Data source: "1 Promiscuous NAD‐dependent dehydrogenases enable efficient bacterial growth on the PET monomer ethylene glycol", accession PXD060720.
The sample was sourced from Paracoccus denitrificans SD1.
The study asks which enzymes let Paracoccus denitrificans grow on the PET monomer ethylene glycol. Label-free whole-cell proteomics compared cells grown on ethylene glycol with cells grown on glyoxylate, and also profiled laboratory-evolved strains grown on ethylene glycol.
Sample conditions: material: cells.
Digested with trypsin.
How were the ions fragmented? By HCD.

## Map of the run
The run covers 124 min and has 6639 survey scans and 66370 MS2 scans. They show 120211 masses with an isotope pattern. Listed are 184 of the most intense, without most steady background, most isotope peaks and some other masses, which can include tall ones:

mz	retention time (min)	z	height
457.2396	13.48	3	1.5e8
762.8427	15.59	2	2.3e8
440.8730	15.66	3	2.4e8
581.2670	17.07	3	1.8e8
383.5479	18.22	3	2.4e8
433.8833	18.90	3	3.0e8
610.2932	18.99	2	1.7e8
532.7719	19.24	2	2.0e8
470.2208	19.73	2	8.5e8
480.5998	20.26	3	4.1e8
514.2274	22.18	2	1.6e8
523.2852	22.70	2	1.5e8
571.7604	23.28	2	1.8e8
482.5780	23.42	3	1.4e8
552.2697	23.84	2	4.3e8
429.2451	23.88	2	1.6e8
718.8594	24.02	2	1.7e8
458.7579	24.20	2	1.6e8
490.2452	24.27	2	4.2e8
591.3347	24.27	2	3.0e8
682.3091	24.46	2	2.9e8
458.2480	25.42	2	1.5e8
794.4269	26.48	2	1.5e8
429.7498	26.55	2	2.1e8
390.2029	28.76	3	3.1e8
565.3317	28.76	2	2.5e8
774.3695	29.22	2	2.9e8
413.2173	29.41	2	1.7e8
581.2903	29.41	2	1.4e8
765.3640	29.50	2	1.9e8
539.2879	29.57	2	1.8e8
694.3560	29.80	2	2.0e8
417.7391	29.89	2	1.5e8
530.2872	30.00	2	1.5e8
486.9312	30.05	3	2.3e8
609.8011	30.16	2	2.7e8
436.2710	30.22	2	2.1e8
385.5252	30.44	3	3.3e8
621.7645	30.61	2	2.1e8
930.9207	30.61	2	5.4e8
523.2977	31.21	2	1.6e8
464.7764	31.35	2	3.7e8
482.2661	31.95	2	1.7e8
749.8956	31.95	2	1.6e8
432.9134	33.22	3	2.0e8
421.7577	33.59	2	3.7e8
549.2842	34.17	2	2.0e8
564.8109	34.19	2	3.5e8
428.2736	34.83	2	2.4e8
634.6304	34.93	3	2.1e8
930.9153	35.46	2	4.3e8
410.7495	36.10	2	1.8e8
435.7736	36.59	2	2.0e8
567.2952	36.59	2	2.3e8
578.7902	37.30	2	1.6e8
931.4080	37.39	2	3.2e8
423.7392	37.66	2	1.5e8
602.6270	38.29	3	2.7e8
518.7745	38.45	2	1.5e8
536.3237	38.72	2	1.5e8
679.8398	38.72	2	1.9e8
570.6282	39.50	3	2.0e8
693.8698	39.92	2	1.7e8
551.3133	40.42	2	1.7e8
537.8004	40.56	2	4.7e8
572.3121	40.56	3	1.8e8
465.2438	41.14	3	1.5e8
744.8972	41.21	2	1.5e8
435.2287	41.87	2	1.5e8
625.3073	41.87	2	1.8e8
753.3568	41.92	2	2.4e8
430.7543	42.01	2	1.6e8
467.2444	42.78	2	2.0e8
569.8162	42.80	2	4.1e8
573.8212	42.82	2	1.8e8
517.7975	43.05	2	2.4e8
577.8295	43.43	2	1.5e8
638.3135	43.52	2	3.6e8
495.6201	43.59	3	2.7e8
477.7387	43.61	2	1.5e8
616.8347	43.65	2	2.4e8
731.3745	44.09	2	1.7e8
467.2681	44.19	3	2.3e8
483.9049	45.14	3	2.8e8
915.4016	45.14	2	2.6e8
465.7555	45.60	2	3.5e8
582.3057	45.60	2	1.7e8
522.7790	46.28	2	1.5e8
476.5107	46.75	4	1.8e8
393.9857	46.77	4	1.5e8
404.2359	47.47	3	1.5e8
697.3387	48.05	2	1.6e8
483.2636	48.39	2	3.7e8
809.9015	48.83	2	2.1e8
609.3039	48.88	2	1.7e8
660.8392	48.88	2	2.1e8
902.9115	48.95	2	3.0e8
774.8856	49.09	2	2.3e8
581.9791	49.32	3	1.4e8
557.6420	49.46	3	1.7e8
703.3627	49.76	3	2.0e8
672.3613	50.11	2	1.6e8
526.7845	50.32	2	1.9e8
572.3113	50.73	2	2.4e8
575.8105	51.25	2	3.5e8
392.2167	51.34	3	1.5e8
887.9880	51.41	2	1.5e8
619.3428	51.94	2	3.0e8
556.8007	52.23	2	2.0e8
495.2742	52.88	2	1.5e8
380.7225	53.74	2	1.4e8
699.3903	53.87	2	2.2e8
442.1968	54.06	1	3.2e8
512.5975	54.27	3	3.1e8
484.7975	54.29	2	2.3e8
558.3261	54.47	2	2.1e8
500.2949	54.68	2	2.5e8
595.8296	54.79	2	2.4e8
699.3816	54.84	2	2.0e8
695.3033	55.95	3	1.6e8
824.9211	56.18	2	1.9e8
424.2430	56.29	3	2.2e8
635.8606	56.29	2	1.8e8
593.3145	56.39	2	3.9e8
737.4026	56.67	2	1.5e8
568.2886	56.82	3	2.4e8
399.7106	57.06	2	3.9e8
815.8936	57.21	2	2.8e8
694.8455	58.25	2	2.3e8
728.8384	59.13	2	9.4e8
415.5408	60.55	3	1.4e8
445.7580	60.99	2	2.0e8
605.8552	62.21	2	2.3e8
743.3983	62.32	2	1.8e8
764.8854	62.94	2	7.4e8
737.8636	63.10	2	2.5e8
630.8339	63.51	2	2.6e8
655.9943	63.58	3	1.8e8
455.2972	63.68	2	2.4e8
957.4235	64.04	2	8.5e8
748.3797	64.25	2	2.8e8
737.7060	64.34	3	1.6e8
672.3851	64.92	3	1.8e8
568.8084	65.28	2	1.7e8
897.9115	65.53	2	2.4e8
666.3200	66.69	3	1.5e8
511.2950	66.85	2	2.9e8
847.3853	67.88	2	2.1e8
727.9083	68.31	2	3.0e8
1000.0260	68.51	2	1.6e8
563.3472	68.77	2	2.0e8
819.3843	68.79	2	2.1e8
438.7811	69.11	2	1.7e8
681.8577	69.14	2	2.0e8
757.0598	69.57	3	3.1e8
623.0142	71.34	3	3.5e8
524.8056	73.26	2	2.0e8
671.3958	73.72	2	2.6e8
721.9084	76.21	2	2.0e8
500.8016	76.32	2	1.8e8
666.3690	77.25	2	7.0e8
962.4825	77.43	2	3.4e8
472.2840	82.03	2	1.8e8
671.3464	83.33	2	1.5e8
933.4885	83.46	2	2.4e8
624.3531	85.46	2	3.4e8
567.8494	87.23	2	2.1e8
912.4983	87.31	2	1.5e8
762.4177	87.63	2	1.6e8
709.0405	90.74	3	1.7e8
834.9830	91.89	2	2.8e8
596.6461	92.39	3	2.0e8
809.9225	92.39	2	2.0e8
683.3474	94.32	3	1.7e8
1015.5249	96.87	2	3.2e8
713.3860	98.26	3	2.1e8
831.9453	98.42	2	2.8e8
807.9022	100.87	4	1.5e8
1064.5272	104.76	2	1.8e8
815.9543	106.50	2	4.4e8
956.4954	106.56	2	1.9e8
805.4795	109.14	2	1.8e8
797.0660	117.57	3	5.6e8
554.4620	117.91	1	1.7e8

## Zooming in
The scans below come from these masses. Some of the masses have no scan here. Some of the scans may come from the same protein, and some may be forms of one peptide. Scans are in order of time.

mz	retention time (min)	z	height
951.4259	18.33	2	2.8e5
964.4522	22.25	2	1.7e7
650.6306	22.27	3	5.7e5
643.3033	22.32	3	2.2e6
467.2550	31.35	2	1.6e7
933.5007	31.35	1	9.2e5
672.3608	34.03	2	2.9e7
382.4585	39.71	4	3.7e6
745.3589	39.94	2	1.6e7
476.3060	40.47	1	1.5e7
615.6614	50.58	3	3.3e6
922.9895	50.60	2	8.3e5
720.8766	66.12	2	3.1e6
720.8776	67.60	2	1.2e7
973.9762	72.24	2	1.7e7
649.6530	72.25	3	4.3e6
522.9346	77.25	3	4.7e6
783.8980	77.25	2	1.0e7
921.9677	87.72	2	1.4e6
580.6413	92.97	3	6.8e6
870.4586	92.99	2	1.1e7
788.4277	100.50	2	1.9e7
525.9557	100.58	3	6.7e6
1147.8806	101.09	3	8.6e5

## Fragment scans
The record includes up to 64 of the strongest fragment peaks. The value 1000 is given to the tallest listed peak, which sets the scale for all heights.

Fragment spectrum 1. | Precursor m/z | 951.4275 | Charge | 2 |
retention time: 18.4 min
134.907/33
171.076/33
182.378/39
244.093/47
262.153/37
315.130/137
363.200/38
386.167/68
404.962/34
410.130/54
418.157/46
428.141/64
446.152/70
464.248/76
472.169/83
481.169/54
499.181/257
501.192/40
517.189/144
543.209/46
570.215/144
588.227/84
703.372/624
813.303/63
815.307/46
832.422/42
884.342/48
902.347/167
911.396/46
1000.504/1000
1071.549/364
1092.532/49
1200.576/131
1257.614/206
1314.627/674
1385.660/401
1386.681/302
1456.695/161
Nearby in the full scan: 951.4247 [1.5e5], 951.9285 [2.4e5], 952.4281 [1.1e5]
Ions assigned: 262.15 is y2 +SR; 363.20 is y3 +T; 464.25 is y4 +T; 703.37 is y7 +PAA; 832.42 is y8 +E; 1000.50 is y10 +PA; 1071.55 is y11 +A; 1200.58 is y12 +E; 1257.61 is y13 +G; 1314.63 is y14 +G; 1385.66 is y15 +A; 1456.70 is y16 +A; 446.15 is b5; 517.19 is b6 +A; 588.23 is b7 +A; 902.35 is b11; 428.14 is b5-H2O; 499.18 is b6-H2O; 570.22 is b7-H2O; 813.30 is b10-H2O; 884.34 is b11-H2O; 418.16 is a5; 244.09 is int N[Deamidated]GA; 315.13 is int N[Deamidated]GAA
Rank 1: SDN[Deamidated]GAAAGGEAPAEPAATTSR
Confidence: high
Protein: Probable cytosol aminopeptidase (pepA, A1B0H0)

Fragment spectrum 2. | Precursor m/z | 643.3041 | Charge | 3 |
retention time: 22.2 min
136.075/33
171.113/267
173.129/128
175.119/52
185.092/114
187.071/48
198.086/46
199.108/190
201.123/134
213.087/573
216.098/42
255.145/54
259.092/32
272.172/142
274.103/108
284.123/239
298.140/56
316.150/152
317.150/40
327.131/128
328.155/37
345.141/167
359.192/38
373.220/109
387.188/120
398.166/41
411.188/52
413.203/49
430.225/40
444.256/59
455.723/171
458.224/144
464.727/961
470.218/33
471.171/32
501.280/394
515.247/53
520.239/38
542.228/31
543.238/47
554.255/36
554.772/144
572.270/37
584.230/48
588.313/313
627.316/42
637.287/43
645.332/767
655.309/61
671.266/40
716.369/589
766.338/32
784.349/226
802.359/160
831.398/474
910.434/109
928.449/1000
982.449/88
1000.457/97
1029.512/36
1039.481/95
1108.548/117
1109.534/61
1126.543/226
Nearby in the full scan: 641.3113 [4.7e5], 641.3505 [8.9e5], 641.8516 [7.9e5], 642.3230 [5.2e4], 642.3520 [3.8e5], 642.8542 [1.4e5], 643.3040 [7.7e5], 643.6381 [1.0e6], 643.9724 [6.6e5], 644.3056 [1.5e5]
Ions assigned: 175.12 is y1 +R; 272.17 is y2 +P; 373.22 is y3 +T; 444.26 is y4 +A; 501.28 is y5 +G; 588.31 is y6 +S; 645.33 is y7 +G; 716.37 is y8 +A; 831.40 is y9 +D; 928.45 is y10 +P; 464.73 is y10^2; 1126.54 is y12 +PT; 201.12 is b2 +LS; 316.15 is b3 +D; 387.19 is b4 +A; 458.22 is b5 +A; 515.25 is b6 +G; 572.27 is b7 +G; 802.36 is b9 +TE; 1000.46 is b11 +PT; 255.15 is y2-NH3; 627.32 is y7-H2O; 910.43 is y10-H2O; 455.72 is y10-H2O^2; 1108.55 is y12-H2O; 554.77 is y12-H2O^2; 298.14 is b3-H2O; 554.26 is b7-H2O; 655.31 is b8-H2O; 784.35 is b9-H2O; 982.45 is b11-H2O; 173.13 is a2; 359.19 is a4; 171.11 is int PT-CO; 185.09 is int PD-CO; 187.07 is int DA; 198.09 is int GGT-H2O; 199.11 is int PT; 213.09 is int PD; 216.10 is int GGT; 274.10 is int SDA; 284.12 is int PDA; 345.14 is int SDAA; 411.19 is int PTPD
Rank 1: LSDAAGGTEPTPDAGSGATPR
Confidence: very high
Protein: Probable cytosol aminopeptidase (pepA, A1B0H0)

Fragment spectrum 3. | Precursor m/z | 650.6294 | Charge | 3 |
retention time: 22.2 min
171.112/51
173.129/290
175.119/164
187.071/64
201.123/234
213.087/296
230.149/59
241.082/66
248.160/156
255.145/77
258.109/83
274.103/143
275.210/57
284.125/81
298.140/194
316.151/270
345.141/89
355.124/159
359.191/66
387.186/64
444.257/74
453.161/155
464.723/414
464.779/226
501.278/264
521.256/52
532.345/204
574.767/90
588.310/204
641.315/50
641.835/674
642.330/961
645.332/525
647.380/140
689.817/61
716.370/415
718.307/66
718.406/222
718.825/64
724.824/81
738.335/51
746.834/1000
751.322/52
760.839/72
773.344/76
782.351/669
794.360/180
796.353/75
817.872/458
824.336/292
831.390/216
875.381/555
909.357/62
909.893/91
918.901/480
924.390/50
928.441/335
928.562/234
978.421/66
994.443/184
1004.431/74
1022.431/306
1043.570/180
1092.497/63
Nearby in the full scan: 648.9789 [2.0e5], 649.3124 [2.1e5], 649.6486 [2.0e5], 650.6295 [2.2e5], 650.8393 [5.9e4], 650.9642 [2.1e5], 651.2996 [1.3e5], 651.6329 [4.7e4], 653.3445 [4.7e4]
Against scan 2, the neutral mass is about 21.98 Da heavier. Recurring here: that scan's y4, y5, y6, y7, y8, y9, y10 and y10^2. Moved by the same mass: scan 2's b9 to 824.34, b11 to 1022.43.
Ions assigned: 175.12 is y1 +R; 444.26 is y4 +ATP; 501.28 is y5 +G; 588.31 is y6 +S; 645.33 is y7 +G; 716.37 is y8 +A; 831.39 is y9 +D; 928.44 is y10 +P; 464.72 is y10^2; 689.82 is y14^2; 746.83 is y16^2 +GG; 782.35 is y17^2 +A; 817.87 is y18^2 +A; 875.38 is y19^2 +D; 918.90 is y20^2 +S; 201.12 is b2 +LS; 316.15 is b3 +D; 387.19 is b4 +A; 824.34 is b9; 1022.43 is b11 +PT; 255.15 is y2-NH3; 773.34 is y17-H2O^2; 909.89 is y20-H2O^2; 298.14 is b3-H2O; 1004.43 is b11-H2O; 173.13 is a2; 359.19 is a4; 994.44 is a11; 187.07 is int DA; 213.09 is int PD; 258.11 is int DAA; 274.10 is int SDA; 284.13 is int PDA; 345.14 is int SDAA
Rank 1: LSDAAGGTEPTPDAGSGATPR with a sodium ion in place of a proton (+21.982 Da); the site is not settled
Confidence: high
Protein: Probable cytosol aminopeptidase (pepA, A1B0H0)

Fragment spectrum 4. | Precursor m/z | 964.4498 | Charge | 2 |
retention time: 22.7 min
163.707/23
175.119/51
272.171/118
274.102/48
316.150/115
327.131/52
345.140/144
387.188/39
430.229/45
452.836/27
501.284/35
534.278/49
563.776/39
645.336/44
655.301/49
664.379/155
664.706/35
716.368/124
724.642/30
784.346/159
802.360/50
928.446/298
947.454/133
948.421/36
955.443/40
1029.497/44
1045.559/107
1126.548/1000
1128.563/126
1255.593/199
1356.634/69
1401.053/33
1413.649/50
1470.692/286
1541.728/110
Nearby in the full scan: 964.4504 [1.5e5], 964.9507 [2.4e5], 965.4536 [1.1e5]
The same neutral mass as scan 2, in a different charge state. Recurring here: that scan's b9, y1, y2, y5, y7, y8, y10 and y12.
Ions assigned: 175.12 is y1 +R; 272.17 is y2 +P; 501.28 is y5 +GAT; 645.34 is y7 +GS; 716.37 is y8 +A; 928.45 is y10 +PD; 1029.50 is y11 +T; 1126.55 is y12 +P; 563.78 is y12^2; 1255.59 is y13 +E; 1356.63 is y14 +T; 1413.65 is y15 +G; 1470.69 is y16 +G; 1541.73 is y17 +A; 316.15 is b3 +LSD; 387.19 is b4 +A; 802.36 is b9; 655.30 is b8-H2O; 784.35 is b9-H2O; 955.44 is p-H2O^2; 274.10 is int SDA; 345.14 is int SDAA
Rank 1: LSDAAGGTEPTPDAGSGATPR
Confidence: very high
Protein: Probable cytosol aminopeptidase (pepA, A1B0H0)

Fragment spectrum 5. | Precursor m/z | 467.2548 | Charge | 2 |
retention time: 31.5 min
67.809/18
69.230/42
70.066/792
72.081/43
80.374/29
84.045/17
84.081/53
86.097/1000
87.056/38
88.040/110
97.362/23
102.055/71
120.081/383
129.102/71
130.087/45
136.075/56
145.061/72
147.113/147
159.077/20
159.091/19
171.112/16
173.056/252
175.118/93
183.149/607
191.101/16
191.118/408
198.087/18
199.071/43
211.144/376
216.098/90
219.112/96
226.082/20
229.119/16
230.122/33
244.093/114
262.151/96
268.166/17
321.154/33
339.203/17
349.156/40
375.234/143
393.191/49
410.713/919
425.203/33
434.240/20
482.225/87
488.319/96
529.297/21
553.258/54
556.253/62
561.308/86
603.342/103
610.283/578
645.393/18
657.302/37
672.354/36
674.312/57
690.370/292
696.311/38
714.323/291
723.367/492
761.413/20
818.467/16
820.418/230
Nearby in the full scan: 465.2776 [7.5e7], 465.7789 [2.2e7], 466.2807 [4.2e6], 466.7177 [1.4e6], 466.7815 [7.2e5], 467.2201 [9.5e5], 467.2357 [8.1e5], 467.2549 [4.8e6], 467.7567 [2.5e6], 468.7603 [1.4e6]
Ions assigned: 147.11 is y1 +K; 425.20 is y3 +YD; 482.23 is y4 +G; 553.26 is y5 +A; 610.28 is y6 +G; 723.37 is y7 +L; 820.42 is y8 +P; 410.71 is y8^2; 211.14 is b2 +LP; 129.10 is y1-H2O; 130.09 is y1-NH3; 183.15 is a2; 171.11 is int LG; 268.17 is int PLG; 339.20 is int PLGA; 70.07 is imm. P; 84.08 is imm. K-NH3; 86.10 is imm. L/I; 88.04 is imm. D; 136.08 is imm. Y
Rank 1: LPLGAGYDK
Confidence: very high
Protein: Probable cytosol aminopeptidase (pepA, A1B0H0)

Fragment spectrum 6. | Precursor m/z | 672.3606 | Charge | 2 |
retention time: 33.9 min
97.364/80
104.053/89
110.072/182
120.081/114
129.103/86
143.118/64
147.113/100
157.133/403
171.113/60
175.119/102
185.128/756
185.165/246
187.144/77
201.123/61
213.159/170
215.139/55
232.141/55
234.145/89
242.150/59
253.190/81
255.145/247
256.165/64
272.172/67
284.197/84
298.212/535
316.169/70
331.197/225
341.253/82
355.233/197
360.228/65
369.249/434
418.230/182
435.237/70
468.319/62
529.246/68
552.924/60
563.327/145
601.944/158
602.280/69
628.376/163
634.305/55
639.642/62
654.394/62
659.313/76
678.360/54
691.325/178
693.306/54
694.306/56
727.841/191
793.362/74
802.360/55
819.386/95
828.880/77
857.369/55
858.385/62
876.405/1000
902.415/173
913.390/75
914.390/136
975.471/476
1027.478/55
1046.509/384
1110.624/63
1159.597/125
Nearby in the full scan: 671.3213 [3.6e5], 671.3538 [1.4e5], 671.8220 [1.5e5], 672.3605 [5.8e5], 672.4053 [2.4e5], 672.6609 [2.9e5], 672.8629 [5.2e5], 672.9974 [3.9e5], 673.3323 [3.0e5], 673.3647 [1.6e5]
Ions assigned: 147.11 is y1 +K; 234.15 is y2 +S; 331.20 is y3 +P; 418.23 is y4 +S; 634.31 is y6 +SE; 691.33 is y7 +G; 819.39 is y8 +Q; 876.41 is y9 +G; 975.47 is y10 +V; 1046.51 is y11 +A; 1159.60 is y12 +L; 185.13 is b2 +AL; 298.21 is b3 +L; 369.25 is b4 +A; 468.32 is b5 +V; 129.10 is y1-H2O; 802.36 is y8-NH3; 157.13 is a2; 341.25 is a4; 143.12 is int AV-CO; 171.11 is int AV; 284.20 is int LAV
Rank 1: ALLAVGQGSESPSK
Confidence: very high
Protein: Probable cytosol aminopeptidase (pepA, A1B0H0)
Apparently also in the isolation window: VLFAMHETGNTHDKPYR, 3+, precursor 672.66. Ions: 175.12 is y1; 213.16 is b2; 360.23 is b3; 435.24 is y3; 563.33 is y4; 678.36 is y5

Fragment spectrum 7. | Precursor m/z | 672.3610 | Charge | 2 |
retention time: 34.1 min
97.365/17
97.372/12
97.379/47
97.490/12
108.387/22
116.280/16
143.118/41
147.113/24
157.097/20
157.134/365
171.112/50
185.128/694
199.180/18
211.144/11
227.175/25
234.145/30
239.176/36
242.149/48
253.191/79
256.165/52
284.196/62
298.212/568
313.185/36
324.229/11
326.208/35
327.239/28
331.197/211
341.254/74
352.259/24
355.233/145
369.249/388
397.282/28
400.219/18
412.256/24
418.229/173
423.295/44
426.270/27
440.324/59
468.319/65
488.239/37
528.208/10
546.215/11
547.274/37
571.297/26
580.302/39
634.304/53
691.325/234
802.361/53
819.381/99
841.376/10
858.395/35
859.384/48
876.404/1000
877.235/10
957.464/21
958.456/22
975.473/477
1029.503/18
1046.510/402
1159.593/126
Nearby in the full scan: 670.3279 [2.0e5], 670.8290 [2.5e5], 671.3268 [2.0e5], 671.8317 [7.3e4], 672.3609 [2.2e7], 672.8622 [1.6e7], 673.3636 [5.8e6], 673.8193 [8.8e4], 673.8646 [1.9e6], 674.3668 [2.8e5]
Same precursor as scan 6 and at about the same time. The peaks in common include that scan's y4, y6, y7, y8, y9, y10, y11 and y12.
Ions assigned: 147.11 is y1 +K; 234.15 is y2 +S; 331.20 is y3 +P; 418.23 is y4 +S; 547.27 is y5 +E; 634.30 is y6 +S; 691.33 is y7 +G; 819.38 is y8 +Q; 876.40 is y9 +G; 975.47 is y10 +V; 488.24 is y10^2; 1046.51 is y11 +A; 1159.59 is y12 +L; 580.30 is y12^2; 185.13 is b2 +AL; 298.21 is b3 +L; 369.25 is b4 +A; 468.32 is b5 +V; 313.19 is y3-H2O; 400.22 is y4-H2O; 802.36 is y8-NH3; 858.40 is y9-H2O; 859.38 is y9-NH3; 957.46 is y10-H2O; 571.30 is y12-H2O^2; 157.13 is a2; 341.25 is a4; 440.32 is a5; 143.12 is int AV-CO; 157.10 is int VG; 171.11 is int AV; 199.18 is int LL-CO; 227.18 is int LL; 284.20 is int LAV; 397.28 is int LLAV
Rank 1: ALLAVGQGSESPSK
Confidence: very high
Protein: Probable cytosol aminopeptidase (pepA, A1B0H0)

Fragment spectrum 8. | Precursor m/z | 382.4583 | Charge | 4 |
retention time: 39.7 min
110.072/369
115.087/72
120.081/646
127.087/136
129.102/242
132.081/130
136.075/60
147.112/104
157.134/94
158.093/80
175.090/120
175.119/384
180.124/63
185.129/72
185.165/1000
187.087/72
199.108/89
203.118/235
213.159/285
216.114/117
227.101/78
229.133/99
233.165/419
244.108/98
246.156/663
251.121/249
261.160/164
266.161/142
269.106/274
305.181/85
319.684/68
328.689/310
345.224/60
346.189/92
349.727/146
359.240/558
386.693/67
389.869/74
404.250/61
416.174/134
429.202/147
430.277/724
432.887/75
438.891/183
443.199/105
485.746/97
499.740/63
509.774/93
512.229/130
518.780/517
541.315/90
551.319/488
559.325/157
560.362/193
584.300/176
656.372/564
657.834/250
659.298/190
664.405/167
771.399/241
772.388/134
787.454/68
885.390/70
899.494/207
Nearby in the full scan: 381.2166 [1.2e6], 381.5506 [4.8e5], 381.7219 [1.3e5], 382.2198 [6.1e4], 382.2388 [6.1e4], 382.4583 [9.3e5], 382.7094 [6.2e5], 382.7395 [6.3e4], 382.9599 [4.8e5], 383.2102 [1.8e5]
Ions assigned: 175.12 is y1 +R; 246.16 is y2 +A; 359.24 is y3 +L; 180.12 is y3^2; 430.28 is y4 +A; 559.33 is y5 +E; 656.37 is y6 +P; 328.69 is y6^2; 771.40 is y7 +D; 899.49 is y8 +K; 518.78 is y9^2 +H; 346.19 is y9^3; 584.30 is y10^2 +M; 389.87 is y10^3; 657.83 is y11^2 +F; 438.89 is y11^3; 213.16 is b2 +VI; 158.09 is y1-NH3; 319.68 is y6-H2O^2; 509.77 is y9-H2O^2; 185.17 is a2; 157.13 is int AL-CO; 185.13 is int AL; 199.11 is int PE-CO; 227.10 is int PE; 233.17 is int IF-CO; 261.16 is int IF; 266.16 is int HK; 269.11 is int MH; 416.17 is int FMH; 512.23 is int MHKD; 110.07 is imm. H; 120.08 is imm. F
Rank 1: VIFMHKDPEALAR
Confidence: very high
Protein: Probable cytosol aminopeptidase (pepA, A1B0H0)

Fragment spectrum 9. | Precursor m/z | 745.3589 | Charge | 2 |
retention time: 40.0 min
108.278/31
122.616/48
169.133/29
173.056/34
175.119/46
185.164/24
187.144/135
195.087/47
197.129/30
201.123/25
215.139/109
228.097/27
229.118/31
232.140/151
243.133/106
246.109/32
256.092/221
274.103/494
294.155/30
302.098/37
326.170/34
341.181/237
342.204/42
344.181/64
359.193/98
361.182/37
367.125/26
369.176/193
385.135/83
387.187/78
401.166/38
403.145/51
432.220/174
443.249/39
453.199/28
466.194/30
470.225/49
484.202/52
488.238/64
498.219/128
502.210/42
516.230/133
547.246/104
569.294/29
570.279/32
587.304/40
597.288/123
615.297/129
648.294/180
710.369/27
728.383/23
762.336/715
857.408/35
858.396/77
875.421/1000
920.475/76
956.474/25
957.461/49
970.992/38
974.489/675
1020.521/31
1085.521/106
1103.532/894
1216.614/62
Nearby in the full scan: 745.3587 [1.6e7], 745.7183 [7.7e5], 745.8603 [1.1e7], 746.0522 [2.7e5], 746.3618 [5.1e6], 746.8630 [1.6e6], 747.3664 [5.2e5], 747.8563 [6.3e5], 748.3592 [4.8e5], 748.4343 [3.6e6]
Ions assigned: 175.12 is y1 +R; 232.14 is y2 +G; 361.18 is y3 +E; 432.22 is y4 +A; 547.25 is y5 +D; 648.29 is y6 +T; 762.34 is y7 +N; 875.42 is y8 +I; 974.49 is y9 +V; 1103.53 is y10 +E; 1216.61 is y11 +I; 173.06 is b2 +GD; 274.10 is b3 +T; 387.19 is b4 +I; 516.23 is b5 +E; 615.30 is b6 +V; 728.38 is b7 +I; 857.41 is y8-H2O; 858.40 is y8-NH3; 956.47 is y9-H2O; 957.46 is y9-NH3; 1085.52 is y10-H2O; 256.09 is b3-H2O; 369.18 is b4-H2O; 498.22 is b5-H2O; 597.29 is b6-H2O; 710.37 is b7-H2O; 246.11 is a3; 359.19 is a4; 488.24 is a5; 587.30 is a6; 187.14 is int TI-CO; 197.13 is int TI-H2O; 201.12 is int EV-CO; 215.14 is int TI; 229.12 is int EV; 243.13 is int IE; 326.17 is int TIE-H2O; 342.20 is int IEV; 344.18 is int TIE; 443.25 is int TIEV
Rank 1: GDTIEVINTDAEGR
Confidence: very high
Protein: Probable cytosol aminopeptidase (pepA, A1B0H0)

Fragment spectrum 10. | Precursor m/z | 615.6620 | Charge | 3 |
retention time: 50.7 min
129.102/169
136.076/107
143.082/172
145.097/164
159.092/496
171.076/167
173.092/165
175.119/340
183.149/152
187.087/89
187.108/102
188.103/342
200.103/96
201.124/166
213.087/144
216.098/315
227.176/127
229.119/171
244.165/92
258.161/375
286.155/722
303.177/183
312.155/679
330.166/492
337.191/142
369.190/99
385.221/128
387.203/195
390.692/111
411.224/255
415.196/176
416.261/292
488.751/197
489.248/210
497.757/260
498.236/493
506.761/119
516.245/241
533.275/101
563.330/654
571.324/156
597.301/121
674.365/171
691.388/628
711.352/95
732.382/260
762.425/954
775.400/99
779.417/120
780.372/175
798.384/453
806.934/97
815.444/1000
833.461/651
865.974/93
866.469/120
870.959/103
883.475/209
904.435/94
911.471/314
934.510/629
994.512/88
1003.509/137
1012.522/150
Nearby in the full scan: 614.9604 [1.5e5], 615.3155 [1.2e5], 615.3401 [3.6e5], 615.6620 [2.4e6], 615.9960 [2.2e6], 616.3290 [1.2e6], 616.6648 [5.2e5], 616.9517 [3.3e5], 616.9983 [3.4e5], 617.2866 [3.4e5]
Ions assigned: 175.12 is y1 +R; 303.18 is y2 +Q; 416.26 is y3 +L; 563.33 is y4 +F; 691.39 is y5 +Q; 762.43 is y6 +A; 833.46 is y7 +A; 934.51 is y8 +T; 815.44 is y16^2; 865.97 is y17^2 +T; 216.10 is b2 +NT; 711.35 is b8; 798.38 is b9 +S; 911.47 is b10 +I; 1012.52 is b11 +T; 506.76 is b11^2; 674.37 is y5-NH3; 806.93 is y16-NH3^2; 780.37 is b9-H2O; 390.69 is b9-H2O^2; 994.51 is b11-H2O; 497.76 is b11-H2O^2; 533.28 is b12-H2O^2; 188.10 is a2; 883.48 is a10; 143.08 is int AA; 145.10 is int TA-CO; 173.09 is int TA; 200.10 is int AQ; 201.12 is int SI; 866.47 is y17^2 13C
Rank 1: NTGGRPAGSITAAQFLQR
Confidence: very high
Protein: Probable cytosol aminopeptidase (pepA, A1B0H0)

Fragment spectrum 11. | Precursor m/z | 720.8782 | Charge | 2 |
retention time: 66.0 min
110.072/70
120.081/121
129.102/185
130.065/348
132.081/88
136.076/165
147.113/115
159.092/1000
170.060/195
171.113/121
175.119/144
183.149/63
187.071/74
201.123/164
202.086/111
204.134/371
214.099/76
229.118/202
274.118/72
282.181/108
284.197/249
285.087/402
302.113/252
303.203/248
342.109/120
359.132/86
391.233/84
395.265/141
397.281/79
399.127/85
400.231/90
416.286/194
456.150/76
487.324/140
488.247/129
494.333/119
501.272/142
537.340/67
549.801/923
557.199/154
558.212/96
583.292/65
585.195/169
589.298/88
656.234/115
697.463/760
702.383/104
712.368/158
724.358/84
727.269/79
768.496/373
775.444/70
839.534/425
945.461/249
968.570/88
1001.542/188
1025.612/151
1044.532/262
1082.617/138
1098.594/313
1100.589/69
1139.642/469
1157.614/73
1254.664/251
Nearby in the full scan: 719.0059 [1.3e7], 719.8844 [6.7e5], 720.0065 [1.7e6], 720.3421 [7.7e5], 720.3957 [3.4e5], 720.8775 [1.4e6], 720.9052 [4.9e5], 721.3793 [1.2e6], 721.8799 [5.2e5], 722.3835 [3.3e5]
Ions assigned: 147.11 is y1 +K; 204.13 is y2 +G; 303.20 is y3 +V; 416.29 is y4 +L; 487.32 is y5 +A; 697.46 is y7 +PL; 768.50 is y8 +A; 839.53 is y9 +A; 968.57 is y10 +E; 1082.62 is y12 +GG; 1139.64 is y13 +G; 1254.66 is y14 +N[Deamidated]; 302.11 is b2 +WN[Deamidated]; 359.13 is b3 +G; 129.10 is y1-H2O; 285.09 is b2-NH3; 342.11 is b3-NH3; 399.13 is b4-NH3; 456.15 is b5-NH3; 585.20 is b6-NH3; 656.23 is b7-NH3; 727.27 is b8-NH3; 274.12 is a2; 712.37 is p-NH3^2; 187.07 is int GE; 282.18 is int APL; 284.20 is int ALV; 395.27 is int PLAL; 397.28 is int LALV; 494.33 is int PLALV; 159.09 is imm. W
Rank 1: WN[Deamidated]GGGEAAPLALVGK
Confidence: very high
Protein: Probable cytosol aminopeptidase (pepA, A1B0H0)

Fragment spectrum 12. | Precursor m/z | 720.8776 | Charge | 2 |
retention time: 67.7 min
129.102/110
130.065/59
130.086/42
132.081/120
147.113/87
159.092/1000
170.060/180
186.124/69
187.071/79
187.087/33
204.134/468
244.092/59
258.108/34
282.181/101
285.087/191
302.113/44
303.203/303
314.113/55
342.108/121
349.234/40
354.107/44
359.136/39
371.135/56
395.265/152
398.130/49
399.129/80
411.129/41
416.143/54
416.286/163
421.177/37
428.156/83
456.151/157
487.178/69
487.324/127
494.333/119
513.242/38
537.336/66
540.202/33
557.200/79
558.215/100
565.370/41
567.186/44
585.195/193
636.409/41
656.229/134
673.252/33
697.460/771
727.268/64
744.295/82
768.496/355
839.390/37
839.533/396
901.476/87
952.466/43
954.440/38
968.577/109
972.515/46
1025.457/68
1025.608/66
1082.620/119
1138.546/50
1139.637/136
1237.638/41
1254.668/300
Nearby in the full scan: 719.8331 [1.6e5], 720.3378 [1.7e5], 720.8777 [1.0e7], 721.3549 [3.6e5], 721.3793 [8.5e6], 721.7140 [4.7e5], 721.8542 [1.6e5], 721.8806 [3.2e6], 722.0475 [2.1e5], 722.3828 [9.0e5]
Same precursor as scan 11, but 2 min later. The peaks in common include that scan's y5, y7, y8, y9, y10, y12, y13 and y14.
Ions assigned: 147.11 is y1 +K; 204.13 is y2 +G; 303.20 is y3 +V; 416.29 is y4 +L; 487.32 is y5 +A; 697.46 is y7 +PL; 349.23 is y7^2; 768.50 is y8 +A; 839.53 is y9 +A; 968.58 is y10 +E; 1025.61 is y11 +G; 1082.62 is y12 +G; 1139.64 is y13 +G; 1254.67 is y14 +N[Deamidated]; 302.11 is b2 +WN[Deamidated]; 359.14 is b3 +G; 673.25 is b7; 744.30 is b8 +A; 954.44 is b10 +PL; 1138.55 is b12 +AL; 129.10 is y1-H2O; 130.09 is y1-NH3; 186.12 is y2-H2O; 285.09 is b2-NH3; 342.11 is b3-NH3; 399.13 is b4-NH3; 456.15 is b5-NH3; 585.20 is b6-NH3; 656.23 is b7-NH3; 727.27 is b8-NH3; 187.07 is int GE; 244.09 is int GGE; 258.11 is int GEA; 282.18 is int APL; 395.27 is int PLAL; 494.33 is int PLALV; 159.09 is imm. W
Rank 1: WN[Deamidated]GGGEAAPLALVGK
Confidence: very high
Protein: Probable cytosol aminopeptidase (pepA, A1B0H0)

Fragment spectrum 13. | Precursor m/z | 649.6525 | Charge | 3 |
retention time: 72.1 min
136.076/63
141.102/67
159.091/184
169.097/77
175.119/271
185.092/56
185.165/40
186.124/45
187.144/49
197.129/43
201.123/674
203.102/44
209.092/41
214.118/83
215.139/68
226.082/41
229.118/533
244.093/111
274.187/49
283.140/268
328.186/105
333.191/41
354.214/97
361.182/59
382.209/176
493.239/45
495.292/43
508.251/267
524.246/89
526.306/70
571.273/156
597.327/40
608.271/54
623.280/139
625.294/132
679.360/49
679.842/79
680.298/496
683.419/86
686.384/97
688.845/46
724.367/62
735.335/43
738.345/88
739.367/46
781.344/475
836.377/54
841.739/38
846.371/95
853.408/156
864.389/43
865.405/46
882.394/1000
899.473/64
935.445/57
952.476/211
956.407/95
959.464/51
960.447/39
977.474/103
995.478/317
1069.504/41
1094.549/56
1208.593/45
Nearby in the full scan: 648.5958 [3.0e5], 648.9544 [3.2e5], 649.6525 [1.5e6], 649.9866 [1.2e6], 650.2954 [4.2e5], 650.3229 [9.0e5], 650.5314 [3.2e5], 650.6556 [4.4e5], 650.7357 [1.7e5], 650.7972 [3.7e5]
Ions assigned: 175.12 is y1 +R; 361.18 is y3 +AD; 508.25 is y4 +F; 623.28 is y5 +D; 680.30 is y6 +G; 781.34 is y7 +T; 882.39 is y8 +T; 995.48 is y9 +L; 1094.55 is y10 +V; 1208.59 is y11 +N; 688.85 is y13^2 +PA; 229.12 is b2 +DL; 328.19 is b3 +V; 571.27 is b5 +NE; 739.37 is b7 +PA; 853.41 is b8 +N; 952.48 is b9 +V; 864.39 is y8-H2O; 977.47 is y9-H2O; 679.84 is y13-H2O^2; 836.38 is b8-NH3; 935.45 is b9-NH3; 201.12 is a2; 141.10 is int PA-CO; 169.10 is int PA; 185.09 is int TT-H2O; 186.12 is int VN-CO; 187.14 is int LT-CO; 197.13 is int LT-H2O; 203.10 is int TT; 214.12 is int VN; 215.14 is int LT; 226.08 is int NE-H2O; 244.09 is int NE; 283.14 is int PAN; 382.21 is int PANV; 495.29 is int PANVL
Rank 1: DLVNEPANVLTTGDFADR
Confidence: very high
Protein: Probable cytosol aminopeptidase (pepA, A1B0H0)

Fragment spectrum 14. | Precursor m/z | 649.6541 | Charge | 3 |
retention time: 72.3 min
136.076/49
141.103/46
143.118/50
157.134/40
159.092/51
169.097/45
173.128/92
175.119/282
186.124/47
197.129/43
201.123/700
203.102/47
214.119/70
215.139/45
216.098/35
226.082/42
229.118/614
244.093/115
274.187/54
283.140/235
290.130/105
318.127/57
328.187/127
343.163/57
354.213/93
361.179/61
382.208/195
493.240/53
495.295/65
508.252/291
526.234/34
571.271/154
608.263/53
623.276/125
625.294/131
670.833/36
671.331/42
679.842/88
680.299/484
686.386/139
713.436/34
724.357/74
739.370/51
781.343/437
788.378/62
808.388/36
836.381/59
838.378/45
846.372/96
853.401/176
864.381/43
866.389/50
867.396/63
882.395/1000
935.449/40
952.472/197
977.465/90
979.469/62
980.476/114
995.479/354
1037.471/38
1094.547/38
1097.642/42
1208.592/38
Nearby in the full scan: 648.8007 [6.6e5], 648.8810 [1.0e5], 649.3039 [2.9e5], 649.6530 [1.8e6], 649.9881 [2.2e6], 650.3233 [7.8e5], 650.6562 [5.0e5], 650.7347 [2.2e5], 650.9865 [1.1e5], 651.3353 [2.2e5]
Same precursor as scan 13 and at about the same time. Recurring here: that scan's y4, y5, y6, y7, y8, y9, y10 and y11.
Ions assigned: 175.12 is y1 +R; 361.18 is y3 +AD; 508.25 is y4 +F; 623.28 is y5 +D; 680.30 is y6 +G; 781.34 is y7 +T; 882.40 is y8 +T; 995.48 is y9 +L; 1094.55 is y10 +V; 1208.59 is y11 +N; 229.12 is b2 +DL; 328.19 is b3 +V; 571.27 is b5 +NE; 739.37 is b7 +PA; 853.40 is b8 +N; 952.47 is b9 +V; 864.38 is y8-H2O; 977.47 is y9-H2O; 679.84 is y13-H2O^2; 836.38 is b8-NH3; 935.45 is b9-NH3; 201.12 is a2; 141.10 is int PA-CO; 169.10 is int PA; 186.12 is int VN-CO; 197.13 is int LT-H2O; 203.10 is int TT; 214.12 is int VN; 215.14 is int LT; 216.10 is int NE-CO; 226.08 is int NE-H2O; 244.09 is int NE; 283.14 is int PAN; 343.16 is int VNE; 382.21 is int PANV; 495.30 is int PANVL
Rank 1: DLVNEPANVLTTGDFADR
Confidence: very high
Protein: Probable cytosol aminopeptidase (pepA, A1B0H0)

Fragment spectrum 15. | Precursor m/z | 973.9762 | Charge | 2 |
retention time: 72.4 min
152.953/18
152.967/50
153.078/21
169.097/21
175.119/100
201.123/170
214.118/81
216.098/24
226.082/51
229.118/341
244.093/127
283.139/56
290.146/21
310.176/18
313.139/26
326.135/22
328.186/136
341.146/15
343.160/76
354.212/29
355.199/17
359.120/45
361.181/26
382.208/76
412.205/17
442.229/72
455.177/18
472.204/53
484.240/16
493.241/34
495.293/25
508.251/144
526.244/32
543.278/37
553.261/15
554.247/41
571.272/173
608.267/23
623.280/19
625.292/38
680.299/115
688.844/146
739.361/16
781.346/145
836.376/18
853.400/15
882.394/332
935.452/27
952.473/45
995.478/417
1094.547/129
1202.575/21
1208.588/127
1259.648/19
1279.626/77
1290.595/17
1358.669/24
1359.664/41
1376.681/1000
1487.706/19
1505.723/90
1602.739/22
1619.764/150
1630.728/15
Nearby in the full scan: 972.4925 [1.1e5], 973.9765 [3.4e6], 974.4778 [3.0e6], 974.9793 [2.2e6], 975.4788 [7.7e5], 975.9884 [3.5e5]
Same neutral mass as scan 13, in a different charge state and at about the same time. Recurring here: scan 13's y5, y6, y7, y8, y9, y10, y11 and y13^2.
Ions assigned: 175.12 is y1 +R; 290.15 is y2 +D; 361.18 is y3 +A; 508.25 is y4 +F; 623.28 is y5 +D; 680.30 is y6 +G; 781.35 is y7 +T; 882.39 is y8 +T; 995.48 is y9 +L; 1094.55 is y10 +V; 1208.59 is y11 +N; 1279.63 is y12 +A; 1376.68 is y13 +P; 688.84 is y13^2; 1505.72 is y14 +E; 1619.76 is y15 +N; 229.12 is b2 +DL; 328.19 is b3 +V; 442.23 is b4 +N; 571.27 is b5 +E; 739.36 is b7 +PA; 853.40 is b8 +N; 952.47 is b9 +V; 1358.67 is y13-H2O; 1359.66 is y13-NH3; 1487.71 is y14-H2O; 1602.74 is y15-NH3; 310.18 is b3-H2O; 553.26 is b5-H2O; 554.25 is b5-NH3; 836.38 is b8-NH3; 935.45 is b9-NH3; 201.12 is a2; 543.28 is a5; 169.10 is int PA; 214.12 is int VN; 216.10 is int NE-CO; 226.08 is int NE-H2O; 244.09 is int NE; 283.14 is int PAN; 341.15 is int NEP; 343.16 is int VNE; 382.21 is int PANV; 495.29 is int PANVL
Rank 1: DLVNEPANVLTTGDFADR
Confidence: very high
Protein: Probable cytosol aminopeptidase (pepA, A1B0H0)

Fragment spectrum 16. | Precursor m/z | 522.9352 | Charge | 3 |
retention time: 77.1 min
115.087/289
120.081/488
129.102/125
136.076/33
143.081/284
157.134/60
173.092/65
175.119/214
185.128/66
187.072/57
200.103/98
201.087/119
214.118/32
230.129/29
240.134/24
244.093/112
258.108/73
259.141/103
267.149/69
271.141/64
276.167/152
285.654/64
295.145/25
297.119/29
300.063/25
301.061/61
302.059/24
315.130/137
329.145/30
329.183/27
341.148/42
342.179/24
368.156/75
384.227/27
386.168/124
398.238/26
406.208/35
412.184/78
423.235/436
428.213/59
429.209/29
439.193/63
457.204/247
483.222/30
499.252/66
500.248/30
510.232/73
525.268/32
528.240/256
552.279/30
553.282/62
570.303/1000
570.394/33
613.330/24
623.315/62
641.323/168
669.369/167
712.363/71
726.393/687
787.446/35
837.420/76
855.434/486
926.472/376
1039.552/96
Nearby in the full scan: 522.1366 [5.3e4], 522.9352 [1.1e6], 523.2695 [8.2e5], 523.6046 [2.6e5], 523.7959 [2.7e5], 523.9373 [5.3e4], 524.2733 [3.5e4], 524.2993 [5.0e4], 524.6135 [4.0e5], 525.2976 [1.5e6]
Ions assigned: 175.12 is y1 +R; 276.17 is y2 +T; 423.24 is y3 +F; 570.30 is y4 +F; 285.65 is y4^2; 669.37 is y5 +V; 726.39 is y6 +G; 855.43 is y7 +E; 926.47 is y8 +A; 1039.55 is y9 +L; 143.08 is b2 +AA; 214.12 is b3 +A; 329.15 is b4 +D; 386.17 is b5 +G; 457.20 is b6 +A; 528.24 is b7 +A; 641.32 is b8 +L; 712.36 is b9 +A; 259.14 is y2-NH3; 406.21 is y3-NH3; 553.28 is y4-NH3; 837.42 is y7-H2O; 368.16 is b5-H2O; 439.19 is b6-H2O; 510.23 is b7-H2O; 623.32 is b8-H2O; 115.09 is a2; 429.21 is a6; 500.25 is a7; 613.33 is a8; 157.13 is int AL-CO; 173.09 is int AE-CO; 185.13 is int AL; 187.07 is int AD; 200.10 is int GAA; 201.09 is int AE; 244.09 is int ADG; 258.11 is int AAD; 267.15 is int FF-CO; 295.15 is int FF; 315.13 is int AADG; 120.08 is imm. F
Rank 1: AAADGAALAEGVFFTR
Confidence: very high
Protein: Probable cytosol aminopeptidase (pepA, A1B0H0)

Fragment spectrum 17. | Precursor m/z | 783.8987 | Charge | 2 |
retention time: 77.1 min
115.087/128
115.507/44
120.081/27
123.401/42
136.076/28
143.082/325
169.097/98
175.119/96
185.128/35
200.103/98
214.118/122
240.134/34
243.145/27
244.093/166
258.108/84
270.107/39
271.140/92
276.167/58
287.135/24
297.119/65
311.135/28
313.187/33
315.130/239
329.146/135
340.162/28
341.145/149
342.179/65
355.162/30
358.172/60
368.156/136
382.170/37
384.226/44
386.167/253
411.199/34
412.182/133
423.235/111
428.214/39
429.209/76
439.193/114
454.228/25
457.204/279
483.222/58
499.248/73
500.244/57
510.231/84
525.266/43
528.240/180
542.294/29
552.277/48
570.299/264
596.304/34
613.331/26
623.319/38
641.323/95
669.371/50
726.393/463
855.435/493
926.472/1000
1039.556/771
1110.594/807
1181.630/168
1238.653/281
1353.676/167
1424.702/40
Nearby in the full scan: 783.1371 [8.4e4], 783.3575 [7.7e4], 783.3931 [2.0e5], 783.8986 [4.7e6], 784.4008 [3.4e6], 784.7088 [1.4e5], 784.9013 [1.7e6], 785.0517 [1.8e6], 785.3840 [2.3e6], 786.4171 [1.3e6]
The same neutral mass as scan 16, at another charge and at about the same time. Shared peaks include that scan's y2, y3, y4, y5, y6, y7, y8 and y9.
Ions assigned: 175.12 is y1 +R; 276.17 is y2 +T; 423.24 is y3 +F; 570.30 is y4 +F; 669.37 is y5 +V; 726.39 is y6 +G; 855.44 is y7 +E; 926.47 is y8 +A; 1039.56 is y9 +L; 1110.59 is y10 +A; 1181.63 is y11 +A; 1238.65 is y12 +G; 1353.68 is y13 +D; 143.08 is b2 +AA; 214.12 is b3 +A; 329.15 is b4 +D; 386.17 is b5 +G; 457.20 is b6 +A; 528.24 is b7 +A; 641.32 is b8 +L; 311.14 is b4-H2O; 368.16 is b5-H2O; 439.19 is b6-H2O; 510.23 is b7-H2O; 623.32 is b8-H2O; 115.09 is a2; 358.17 is a5; 429.21 is a6; 500.24 is a7; 613.33 is a8; 185.13 is int AL; 200.10 is int GAA; 244.09 is int ADG; 258.11 is int AAD; 313.19 is int GAAL; 315.13 is int AADG; 120.08 is imm. F
Rank 1: AAADGAALAEGVFFTR
Confidence: very high
Protein: Probable cytosol aminopeptidase (pepA, A1B0H0)

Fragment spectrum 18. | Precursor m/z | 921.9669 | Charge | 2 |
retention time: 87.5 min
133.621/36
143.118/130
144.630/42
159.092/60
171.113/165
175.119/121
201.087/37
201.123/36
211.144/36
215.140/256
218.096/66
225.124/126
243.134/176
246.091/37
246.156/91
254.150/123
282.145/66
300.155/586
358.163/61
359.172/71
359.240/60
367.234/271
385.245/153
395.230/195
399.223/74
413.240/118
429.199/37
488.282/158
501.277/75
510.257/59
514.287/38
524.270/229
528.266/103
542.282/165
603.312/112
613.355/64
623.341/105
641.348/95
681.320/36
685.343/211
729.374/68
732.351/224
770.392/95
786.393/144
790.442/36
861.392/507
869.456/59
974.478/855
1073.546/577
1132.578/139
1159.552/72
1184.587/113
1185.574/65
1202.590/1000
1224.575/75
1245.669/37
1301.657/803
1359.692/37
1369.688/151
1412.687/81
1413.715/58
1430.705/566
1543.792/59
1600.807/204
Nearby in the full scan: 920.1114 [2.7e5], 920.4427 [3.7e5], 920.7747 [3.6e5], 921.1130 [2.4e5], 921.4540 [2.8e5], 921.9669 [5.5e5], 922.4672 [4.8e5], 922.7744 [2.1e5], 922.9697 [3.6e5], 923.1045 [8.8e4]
Ions assigned: 175.12 is y1 +R; 246.16 is y2 +A; 359.24 is y3 +L; 488.28 is y4 +E; 603.31 is y5 +D; 732.35 is y6 +E; 861.39 is y7 +E; 974.48 is y8 +L; 1073.55 is y9 +V; 1202.59 is y10 +E; 1301.66 is y11 +V; 1430.71 is y12 +E; 1543.79 is y13 +L; 1600.81 is y14 +G; 243.13 is b2 +EL; 300.16 is b3 +G; 413.24 is b4 +L; 542.28 is b5 +E; 641.35 is b6 +V; 770.39 is b7 +E; 869.46 is b8 +V; 528.27 is y9-H2O^2; 1184.59 is y10-H2O; 1412.69 is y12-H2O; 225.12 is b2-H2O; 282.15 is b3-H2O; 395.23 is b4-H2O; 524.27 is b5-H2O; 623.34 is b6-H2O; 215.14 is a2; 385.25 is a4; 514.29 is a5; 613.36 is a6; 143.12 is int LG-CO; 171.11 is int LG; 358.16 is int EVE; 399.22 is int GLEV; 429.20 is int DELA
Rank 1: ELGLEVEVLEEDELAR
Confidence: very high
Protein: Probable cytosol aminopeptidase (pepA, A1B0H0)

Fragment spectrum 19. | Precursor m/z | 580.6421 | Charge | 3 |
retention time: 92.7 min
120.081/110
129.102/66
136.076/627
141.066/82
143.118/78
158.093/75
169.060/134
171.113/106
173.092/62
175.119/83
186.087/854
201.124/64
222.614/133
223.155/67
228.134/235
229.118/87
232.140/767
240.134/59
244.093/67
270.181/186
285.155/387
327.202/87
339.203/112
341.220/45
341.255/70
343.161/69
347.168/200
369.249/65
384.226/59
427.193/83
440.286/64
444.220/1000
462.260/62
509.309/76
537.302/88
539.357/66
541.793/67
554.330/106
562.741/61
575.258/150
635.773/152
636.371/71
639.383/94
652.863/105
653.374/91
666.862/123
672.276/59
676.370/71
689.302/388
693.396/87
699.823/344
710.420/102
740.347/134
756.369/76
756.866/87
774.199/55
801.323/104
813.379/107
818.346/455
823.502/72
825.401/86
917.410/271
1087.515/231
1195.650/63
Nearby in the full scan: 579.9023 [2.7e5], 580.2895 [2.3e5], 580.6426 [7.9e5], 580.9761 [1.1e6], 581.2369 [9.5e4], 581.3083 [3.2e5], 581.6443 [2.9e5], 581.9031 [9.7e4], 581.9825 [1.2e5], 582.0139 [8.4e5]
Ions assigned: 175.12 is y1 +R; 232.14 is y2 +G; 347.17 is y3 +D; 444.22 is y4 +P; 222.61 is y4^2; 575.26 is y5 +M; 689.30 is y6 +N; 818.35 is y7 +E; 917.41 is y8 +V; 1087.52 is y10 +GL; 186.09 is b2 +AN; 285.16 is b3 +V; 384.23 is b4 +V; 554.33 is b6 +GL; 710.42 is b8 +VG; 823.50 is b9 +L; 427.19 is y4-NH3; 672.28 is y6-NH3; 801.32 is y7-NH3; 169.06 is b2-NH3; 537.30 is b6-NH3; 636.37 is b7-NH3; 693.40 is b8-NH3; 158.09 is a2; 143.12 is int GL-CO; 171.11 is int GL; 201.12 is int VE-CO; 229.12 is int VE; 244.09 is int EN; 270.18 is int VGL; 327.20 is int GLVG; 343.16 is int VEN; 369.25 is int VVGL
Rank 1: ANVVGLVGLVENMPDGR
Confidence: very high
Protein: Probable cytosol aminopeptidase (pepA, A1B0H0)

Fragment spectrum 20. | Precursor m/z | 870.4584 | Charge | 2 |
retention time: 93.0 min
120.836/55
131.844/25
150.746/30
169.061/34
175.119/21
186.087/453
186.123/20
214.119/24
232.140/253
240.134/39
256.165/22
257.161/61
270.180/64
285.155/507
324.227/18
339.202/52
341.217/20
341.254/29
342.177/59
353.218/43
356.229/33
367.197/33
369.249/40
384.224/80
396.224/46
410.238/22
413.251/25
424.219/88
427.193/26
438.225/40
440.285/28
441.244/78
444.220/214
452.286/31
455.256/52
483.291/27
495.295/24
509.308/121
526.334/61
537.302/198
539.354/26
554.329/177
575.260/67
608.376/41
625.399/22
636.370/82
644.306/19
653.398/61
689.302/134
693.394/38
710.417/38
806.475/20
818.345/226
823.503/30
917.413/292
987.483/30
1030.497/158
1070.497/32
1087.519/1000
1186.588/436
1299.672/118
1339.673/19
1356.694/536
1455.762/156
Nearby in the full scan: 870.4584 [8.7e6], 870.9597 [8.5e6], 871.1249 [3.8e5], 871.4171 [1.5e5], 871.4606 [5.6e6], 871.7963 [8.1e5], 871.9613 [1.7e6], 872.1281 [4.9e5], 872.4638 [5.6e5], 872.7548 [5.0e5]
Same neutral mass as scan 19, in a different charge state and at about the same time. Shared peaks include that scan's y1, y2, y4, y5, y6, y7, y8 and y10.
Ions assigned: 175.12 is y1 +R; 232.14 is y2 +G; 444.22 is y4 +PD; 575.26 is y5 +M; 689.30 is y6 +N; 818.35 is y7 +E; 917.41 is y8 +V; 1030.50 is y9 +L; 1087.52 is y10 +G; 1186.59 is y11 +V; 1299.67 is y12 +L; 1356.69 is y13 +G; 1455.76 is y14 +V; 186.09 is b2 +AN; 285.16 is b3 +V; 384.22 is b4 +V; 441.24 is b5 +G; 554.33 is b6 +L; 653.40 is b7 +V; 710.42 is b8 +G; 823.50 is b9 +L; 427.19 is y4-NH3; 1070.50 is y10-NH3; 1339.67 is y13-NH3; 169.06 is b2-NH3; 367.20 is b4-NH3; 424.22 is b5-NH3; 537.30 is b6-NH3; 636.37 is b7-NH3; 693.39 is b8-NH3; 806.48 is b9-NH3; 257.16 is a3; 356.23 is a4; 413.25 is a5; 526.33 is a6; 625.40 is a7; 186.12 is int NV-CO; 214.12 is int NV; 256.17 is int VVG; 270.18 is int VGL; 369.25 is int VVGL
Rank 1: ANVVGLVGLVENMPDGR
Confidence: very high
Protein: Probable cytosol aminopeptidase (pepA, A1B0H0)

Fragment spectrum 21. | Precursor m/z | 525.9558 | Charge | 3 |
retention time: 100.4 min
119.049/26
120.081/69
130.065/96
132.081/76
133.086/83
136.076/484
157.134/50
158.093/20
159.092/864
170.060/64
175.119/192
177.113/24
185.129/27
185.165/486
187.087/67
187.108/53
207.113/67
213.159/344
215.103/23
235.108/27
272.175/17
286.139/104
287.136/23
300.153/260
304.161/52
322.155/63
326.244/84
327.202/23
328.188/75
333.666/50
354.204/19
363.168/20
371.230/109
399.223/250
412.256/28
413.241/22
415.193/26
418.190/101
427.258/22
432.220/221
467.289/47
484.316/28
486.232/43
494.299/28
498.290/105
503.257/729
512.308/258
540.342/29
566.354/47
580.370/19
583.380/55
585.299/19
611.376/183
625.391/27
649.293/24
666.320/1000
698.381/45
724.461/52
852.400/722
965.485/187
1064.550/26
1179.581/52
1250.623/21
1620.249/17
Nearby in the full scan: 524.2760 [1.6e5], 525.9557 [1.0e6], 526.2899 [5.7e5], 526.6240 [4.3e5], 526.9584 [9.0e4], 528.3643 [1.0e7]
Ions assigned: 175.12 is y1 +R; 304.16 is y2 +E; 432.22 is y3 +Q; 503.26 is y4 +A; 666.32 is y5 +Y; 333.67 is y5^2; 852.40 is y6 +W; 965.49 is y7 +L; 1064.55 is y8 +V; 1179.58 is y9 +D; 1250.62 is y10 +A; 213.16 is b2 +LV; 326.24 is b3 +L; 512.31 is b5 +AD; 611.38 is b6 +V; 724.46 is b7 +L; 158.09 is y1-NH3; 287.14 is y2-NH3; 415.19 is y3-NH3; 486.23 is y4-NH3; 649.29 is y5-NH3; 418.19 is y6-NH3^2; 494.30 is b5-H2O; 185.17 is a2; 484.32 is a5; 583.38 is a6; 157.13 is int LA-CO; 185.13 is int LA; 187.11 is int DV-CO; 207.11 is int YA-CO; 215.10 is int DV; 235.11 is int YA; 286.14 is int ADV; 300.15 is int LAD; 328.19 is int DVL; 363.17 is int YAQ; 399.22 is int VLAD; 136.08 is imm. Y; 159.09 is imm. W
Rank 1: LVLADVLWYAQER
Confidence: very high
Protein: Probable cytosol aminopeptidase (pepA, A1B0H0)

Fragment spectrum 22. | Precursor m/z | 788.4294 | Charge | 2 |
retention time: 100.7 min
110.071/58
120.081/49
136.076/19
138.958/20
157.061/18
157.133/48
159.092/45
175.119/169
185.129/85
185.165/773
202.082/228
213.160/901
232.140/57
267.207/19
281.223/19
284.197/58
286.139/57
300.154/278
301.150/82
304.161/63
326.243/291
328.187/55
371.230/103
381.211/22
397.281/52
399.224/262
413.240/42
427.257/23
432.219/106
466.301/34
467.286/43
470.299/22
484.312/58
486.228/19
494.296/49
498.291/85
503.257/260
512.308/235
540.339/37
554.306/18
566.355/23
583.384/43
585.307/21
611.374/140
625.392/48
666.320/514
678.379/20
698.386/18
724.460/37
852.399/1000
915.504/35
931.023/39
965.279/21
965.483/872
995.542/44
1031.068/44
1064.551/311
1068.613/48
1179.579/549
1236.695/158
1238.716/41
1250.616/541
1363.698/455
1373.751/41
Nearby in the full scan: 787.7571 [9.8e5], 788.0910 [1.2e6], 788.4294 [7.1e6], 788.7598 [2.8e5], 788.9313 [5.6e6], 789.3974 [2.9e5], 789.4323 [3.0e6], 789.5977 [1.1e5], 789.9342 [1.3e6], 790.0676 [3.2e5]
Same neutral mass as scan 21, in a different charge state and at about the same time. Shared peaks include scan 21's y3, y4, y5, y6, y7, y8, y9 and y10.
Ions assigned: 175.12 is y1 +R; 304.16 is y2 +E; 432.22 is y3 +Q; 503.26 is y4 +A; 666.32 is y5 +Y; 852.40 is y6 +W; 965.48 is y7 +L; 1064.55 is y8 +V; 1179.58 is y9 +D; 1250.62 is y10 +A; 1363.70 is y11 +L; 213.16 is b2 +LV; 326.24 is b3 +L; 397.28 is b4 +A; 512.31 is b5 +D; 611.37 is b6 +V; 724.46 is b7 +L; 486.23 is y4-NH3; 494.30 is b5-H2O; 185.17 is a2; 484.31 is a5; 583.38 is a6; 157.13 is int LA-CO; 185.13 is int LA; 284.20 is int VLA; 286.14 is int ADV; 300.15 is int LAD; 328.19 is int DVL; 399.22 is int VLAD; 136.08 is imm. Y; 159.09 is imm. W
Rank 1: LVLADVLWYAQER
Confidence: very high
Protein: Probable cytosol aminopeptidase (pepA, A1B0H0)

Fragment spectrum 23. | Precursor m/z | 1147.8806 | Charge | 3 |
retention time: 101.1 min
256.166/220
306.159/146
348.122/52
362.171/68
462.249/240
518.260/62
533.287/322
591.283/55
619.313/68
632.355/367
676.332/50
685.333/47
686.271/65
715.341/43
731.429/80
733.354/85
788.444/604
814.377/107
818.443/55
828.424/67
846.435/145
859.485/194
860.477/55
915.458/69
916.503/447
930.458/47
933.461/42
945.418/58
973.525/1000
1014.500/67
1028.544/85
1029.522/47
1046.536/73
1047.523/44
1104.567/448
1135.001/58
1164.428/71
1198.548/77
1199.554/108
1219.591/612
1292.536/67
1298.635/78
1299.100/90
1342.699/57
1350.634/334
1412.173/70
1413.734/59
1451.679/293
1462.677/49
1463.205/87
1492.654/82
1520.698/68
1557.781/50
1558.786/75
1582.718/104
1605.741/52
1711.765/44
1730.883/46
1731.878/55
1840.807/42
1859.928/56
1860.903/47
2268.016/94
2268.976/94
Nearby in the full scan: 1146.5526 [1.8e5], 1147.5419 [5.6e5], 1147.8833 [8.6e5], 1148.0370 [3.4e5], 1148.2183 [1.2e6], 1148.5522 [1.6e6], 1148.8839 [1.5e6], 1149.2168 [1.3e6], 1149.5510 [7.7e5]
Ions assigned: 306.16 is y2 +MR; 462.25 is y4 +GV; 533.29 is y5 +A; 632.36 is y6 +V; 731.43 is y7 +V; 788.44 is y8 +G; 859.49 is y9 +A; 916.50 is y10 +G; 973.53 is y11 +G; 1104.57 is y12 +M; 1219.59 is y13 +D; 1350.63 is y14 +M; 1451.68 is y15 +T; 1582.72 is y16 +M; 1711.77 is y17 +E; 1840.81 is y18 +E; 2268.02 is y23; 1198.55 is y24^2 +K; 1412.17 is y29^2; 256.17 is b3 +GVV; 518.26 is b5 +FD; 619.31 is b6 +T; 676.33 is b7 +G; 733.35 is b8 +G; 846.44 is b9 +I; 933.46 is b10 +S; 1730.88 is b18; 1859.93 is b19 +E; 930.46 is b19^2; 715.34 is b8-H2O; 828.42 is b9-H2O; 915.46 is b10-H2O; 1028.54 is b11-H2O; 818.44 is a9; 348.12 is int TMD; 362.17 is int VFD; 1731.88 is b18 13C
Rank 1: GVVFDTGGISIKPAAGMEEMTMDMGGAGVVAGVMR
Confidence: very high
Protein: Probable cytosol aminopeptidase (pepA, A1B0H0)

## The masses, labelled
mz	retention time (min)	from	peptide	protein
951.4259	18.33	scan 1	SDN[Deamidated]GAAAGGEAPAEPAATTSR	pepA
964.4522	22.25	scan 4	LSDAAGGTEPTPDAGSGATPR	pepA
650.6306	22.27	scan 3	LSDAAGGTEPTPDAGSGATPR plus a sodium ion in place of a proton (+21.982 Da), site not determined	pepA
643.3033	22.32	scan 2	LSDAAGGTEPTPDAGSGATPR	pepA
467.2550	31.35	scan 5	LPLGAGYDK	pepA
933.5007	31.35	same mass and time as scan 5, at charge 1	LPLGAGYDK	pepA
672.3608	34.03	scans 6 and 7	ALLAVGQGSESPSK	pepA
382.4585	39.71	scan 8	VIFMHKDPEALAR	pepA
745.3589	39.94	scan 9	GDTIEVINTDAEGR	pepA
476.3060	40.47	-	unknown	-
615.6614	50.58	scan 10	NTGGRPAGSITAAQFLQR	pepA
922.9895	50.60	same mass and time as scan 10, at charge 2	NTGGRPAGSITAAQFLQR	pepA
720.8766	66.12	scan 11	WN[Deamidated]GGGEAAPLALVGK	pepA
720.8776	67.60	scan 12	WN[Deamidated]GGGEAAPLALVGK	pepA
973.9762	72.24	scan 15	DLVNEPANVLTTGDFADR	pepA
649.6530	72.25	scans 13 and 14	DLVNEPANVLTTGDFADR	pepA
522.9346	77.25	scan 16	AAADGAALAEGVFFTR	pepA
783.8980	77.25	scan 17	AAADGAALAEGVFFTR	pepA
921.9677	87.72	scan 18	ELGLEVEVLEEDELAR	pepA
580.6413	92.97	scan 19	ANVVGLVGLVENMPDGR	pepA
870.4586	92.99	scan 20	ANVVGLVGLVENMPDGR	pepA
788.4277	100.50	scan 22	LVLADVLWYAQER	pepA
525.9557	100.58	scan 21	LVLADVLWYAQER	pepA
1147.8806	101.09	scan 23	GVVFDTGGISIKPAAGMEEMTMDMGGAGVVAGVMR	pepA

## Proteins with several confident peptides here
- Scans 1, 2, 3, 4, 5, 6, 7, 8, 9, 10, 11, 12, 13, 14, 15, 16, 17, 18, 19, 20, 21, 22 and 23: 14 peptides of Probable cytosol aminopeptidase (pepA, A1B0H0). These scans cover residues 139-159, 168-188, 191-237, 243-258, 263-276, 282-331, 340-356, 369-395, 447-455 and 466-483 of its 533 residues.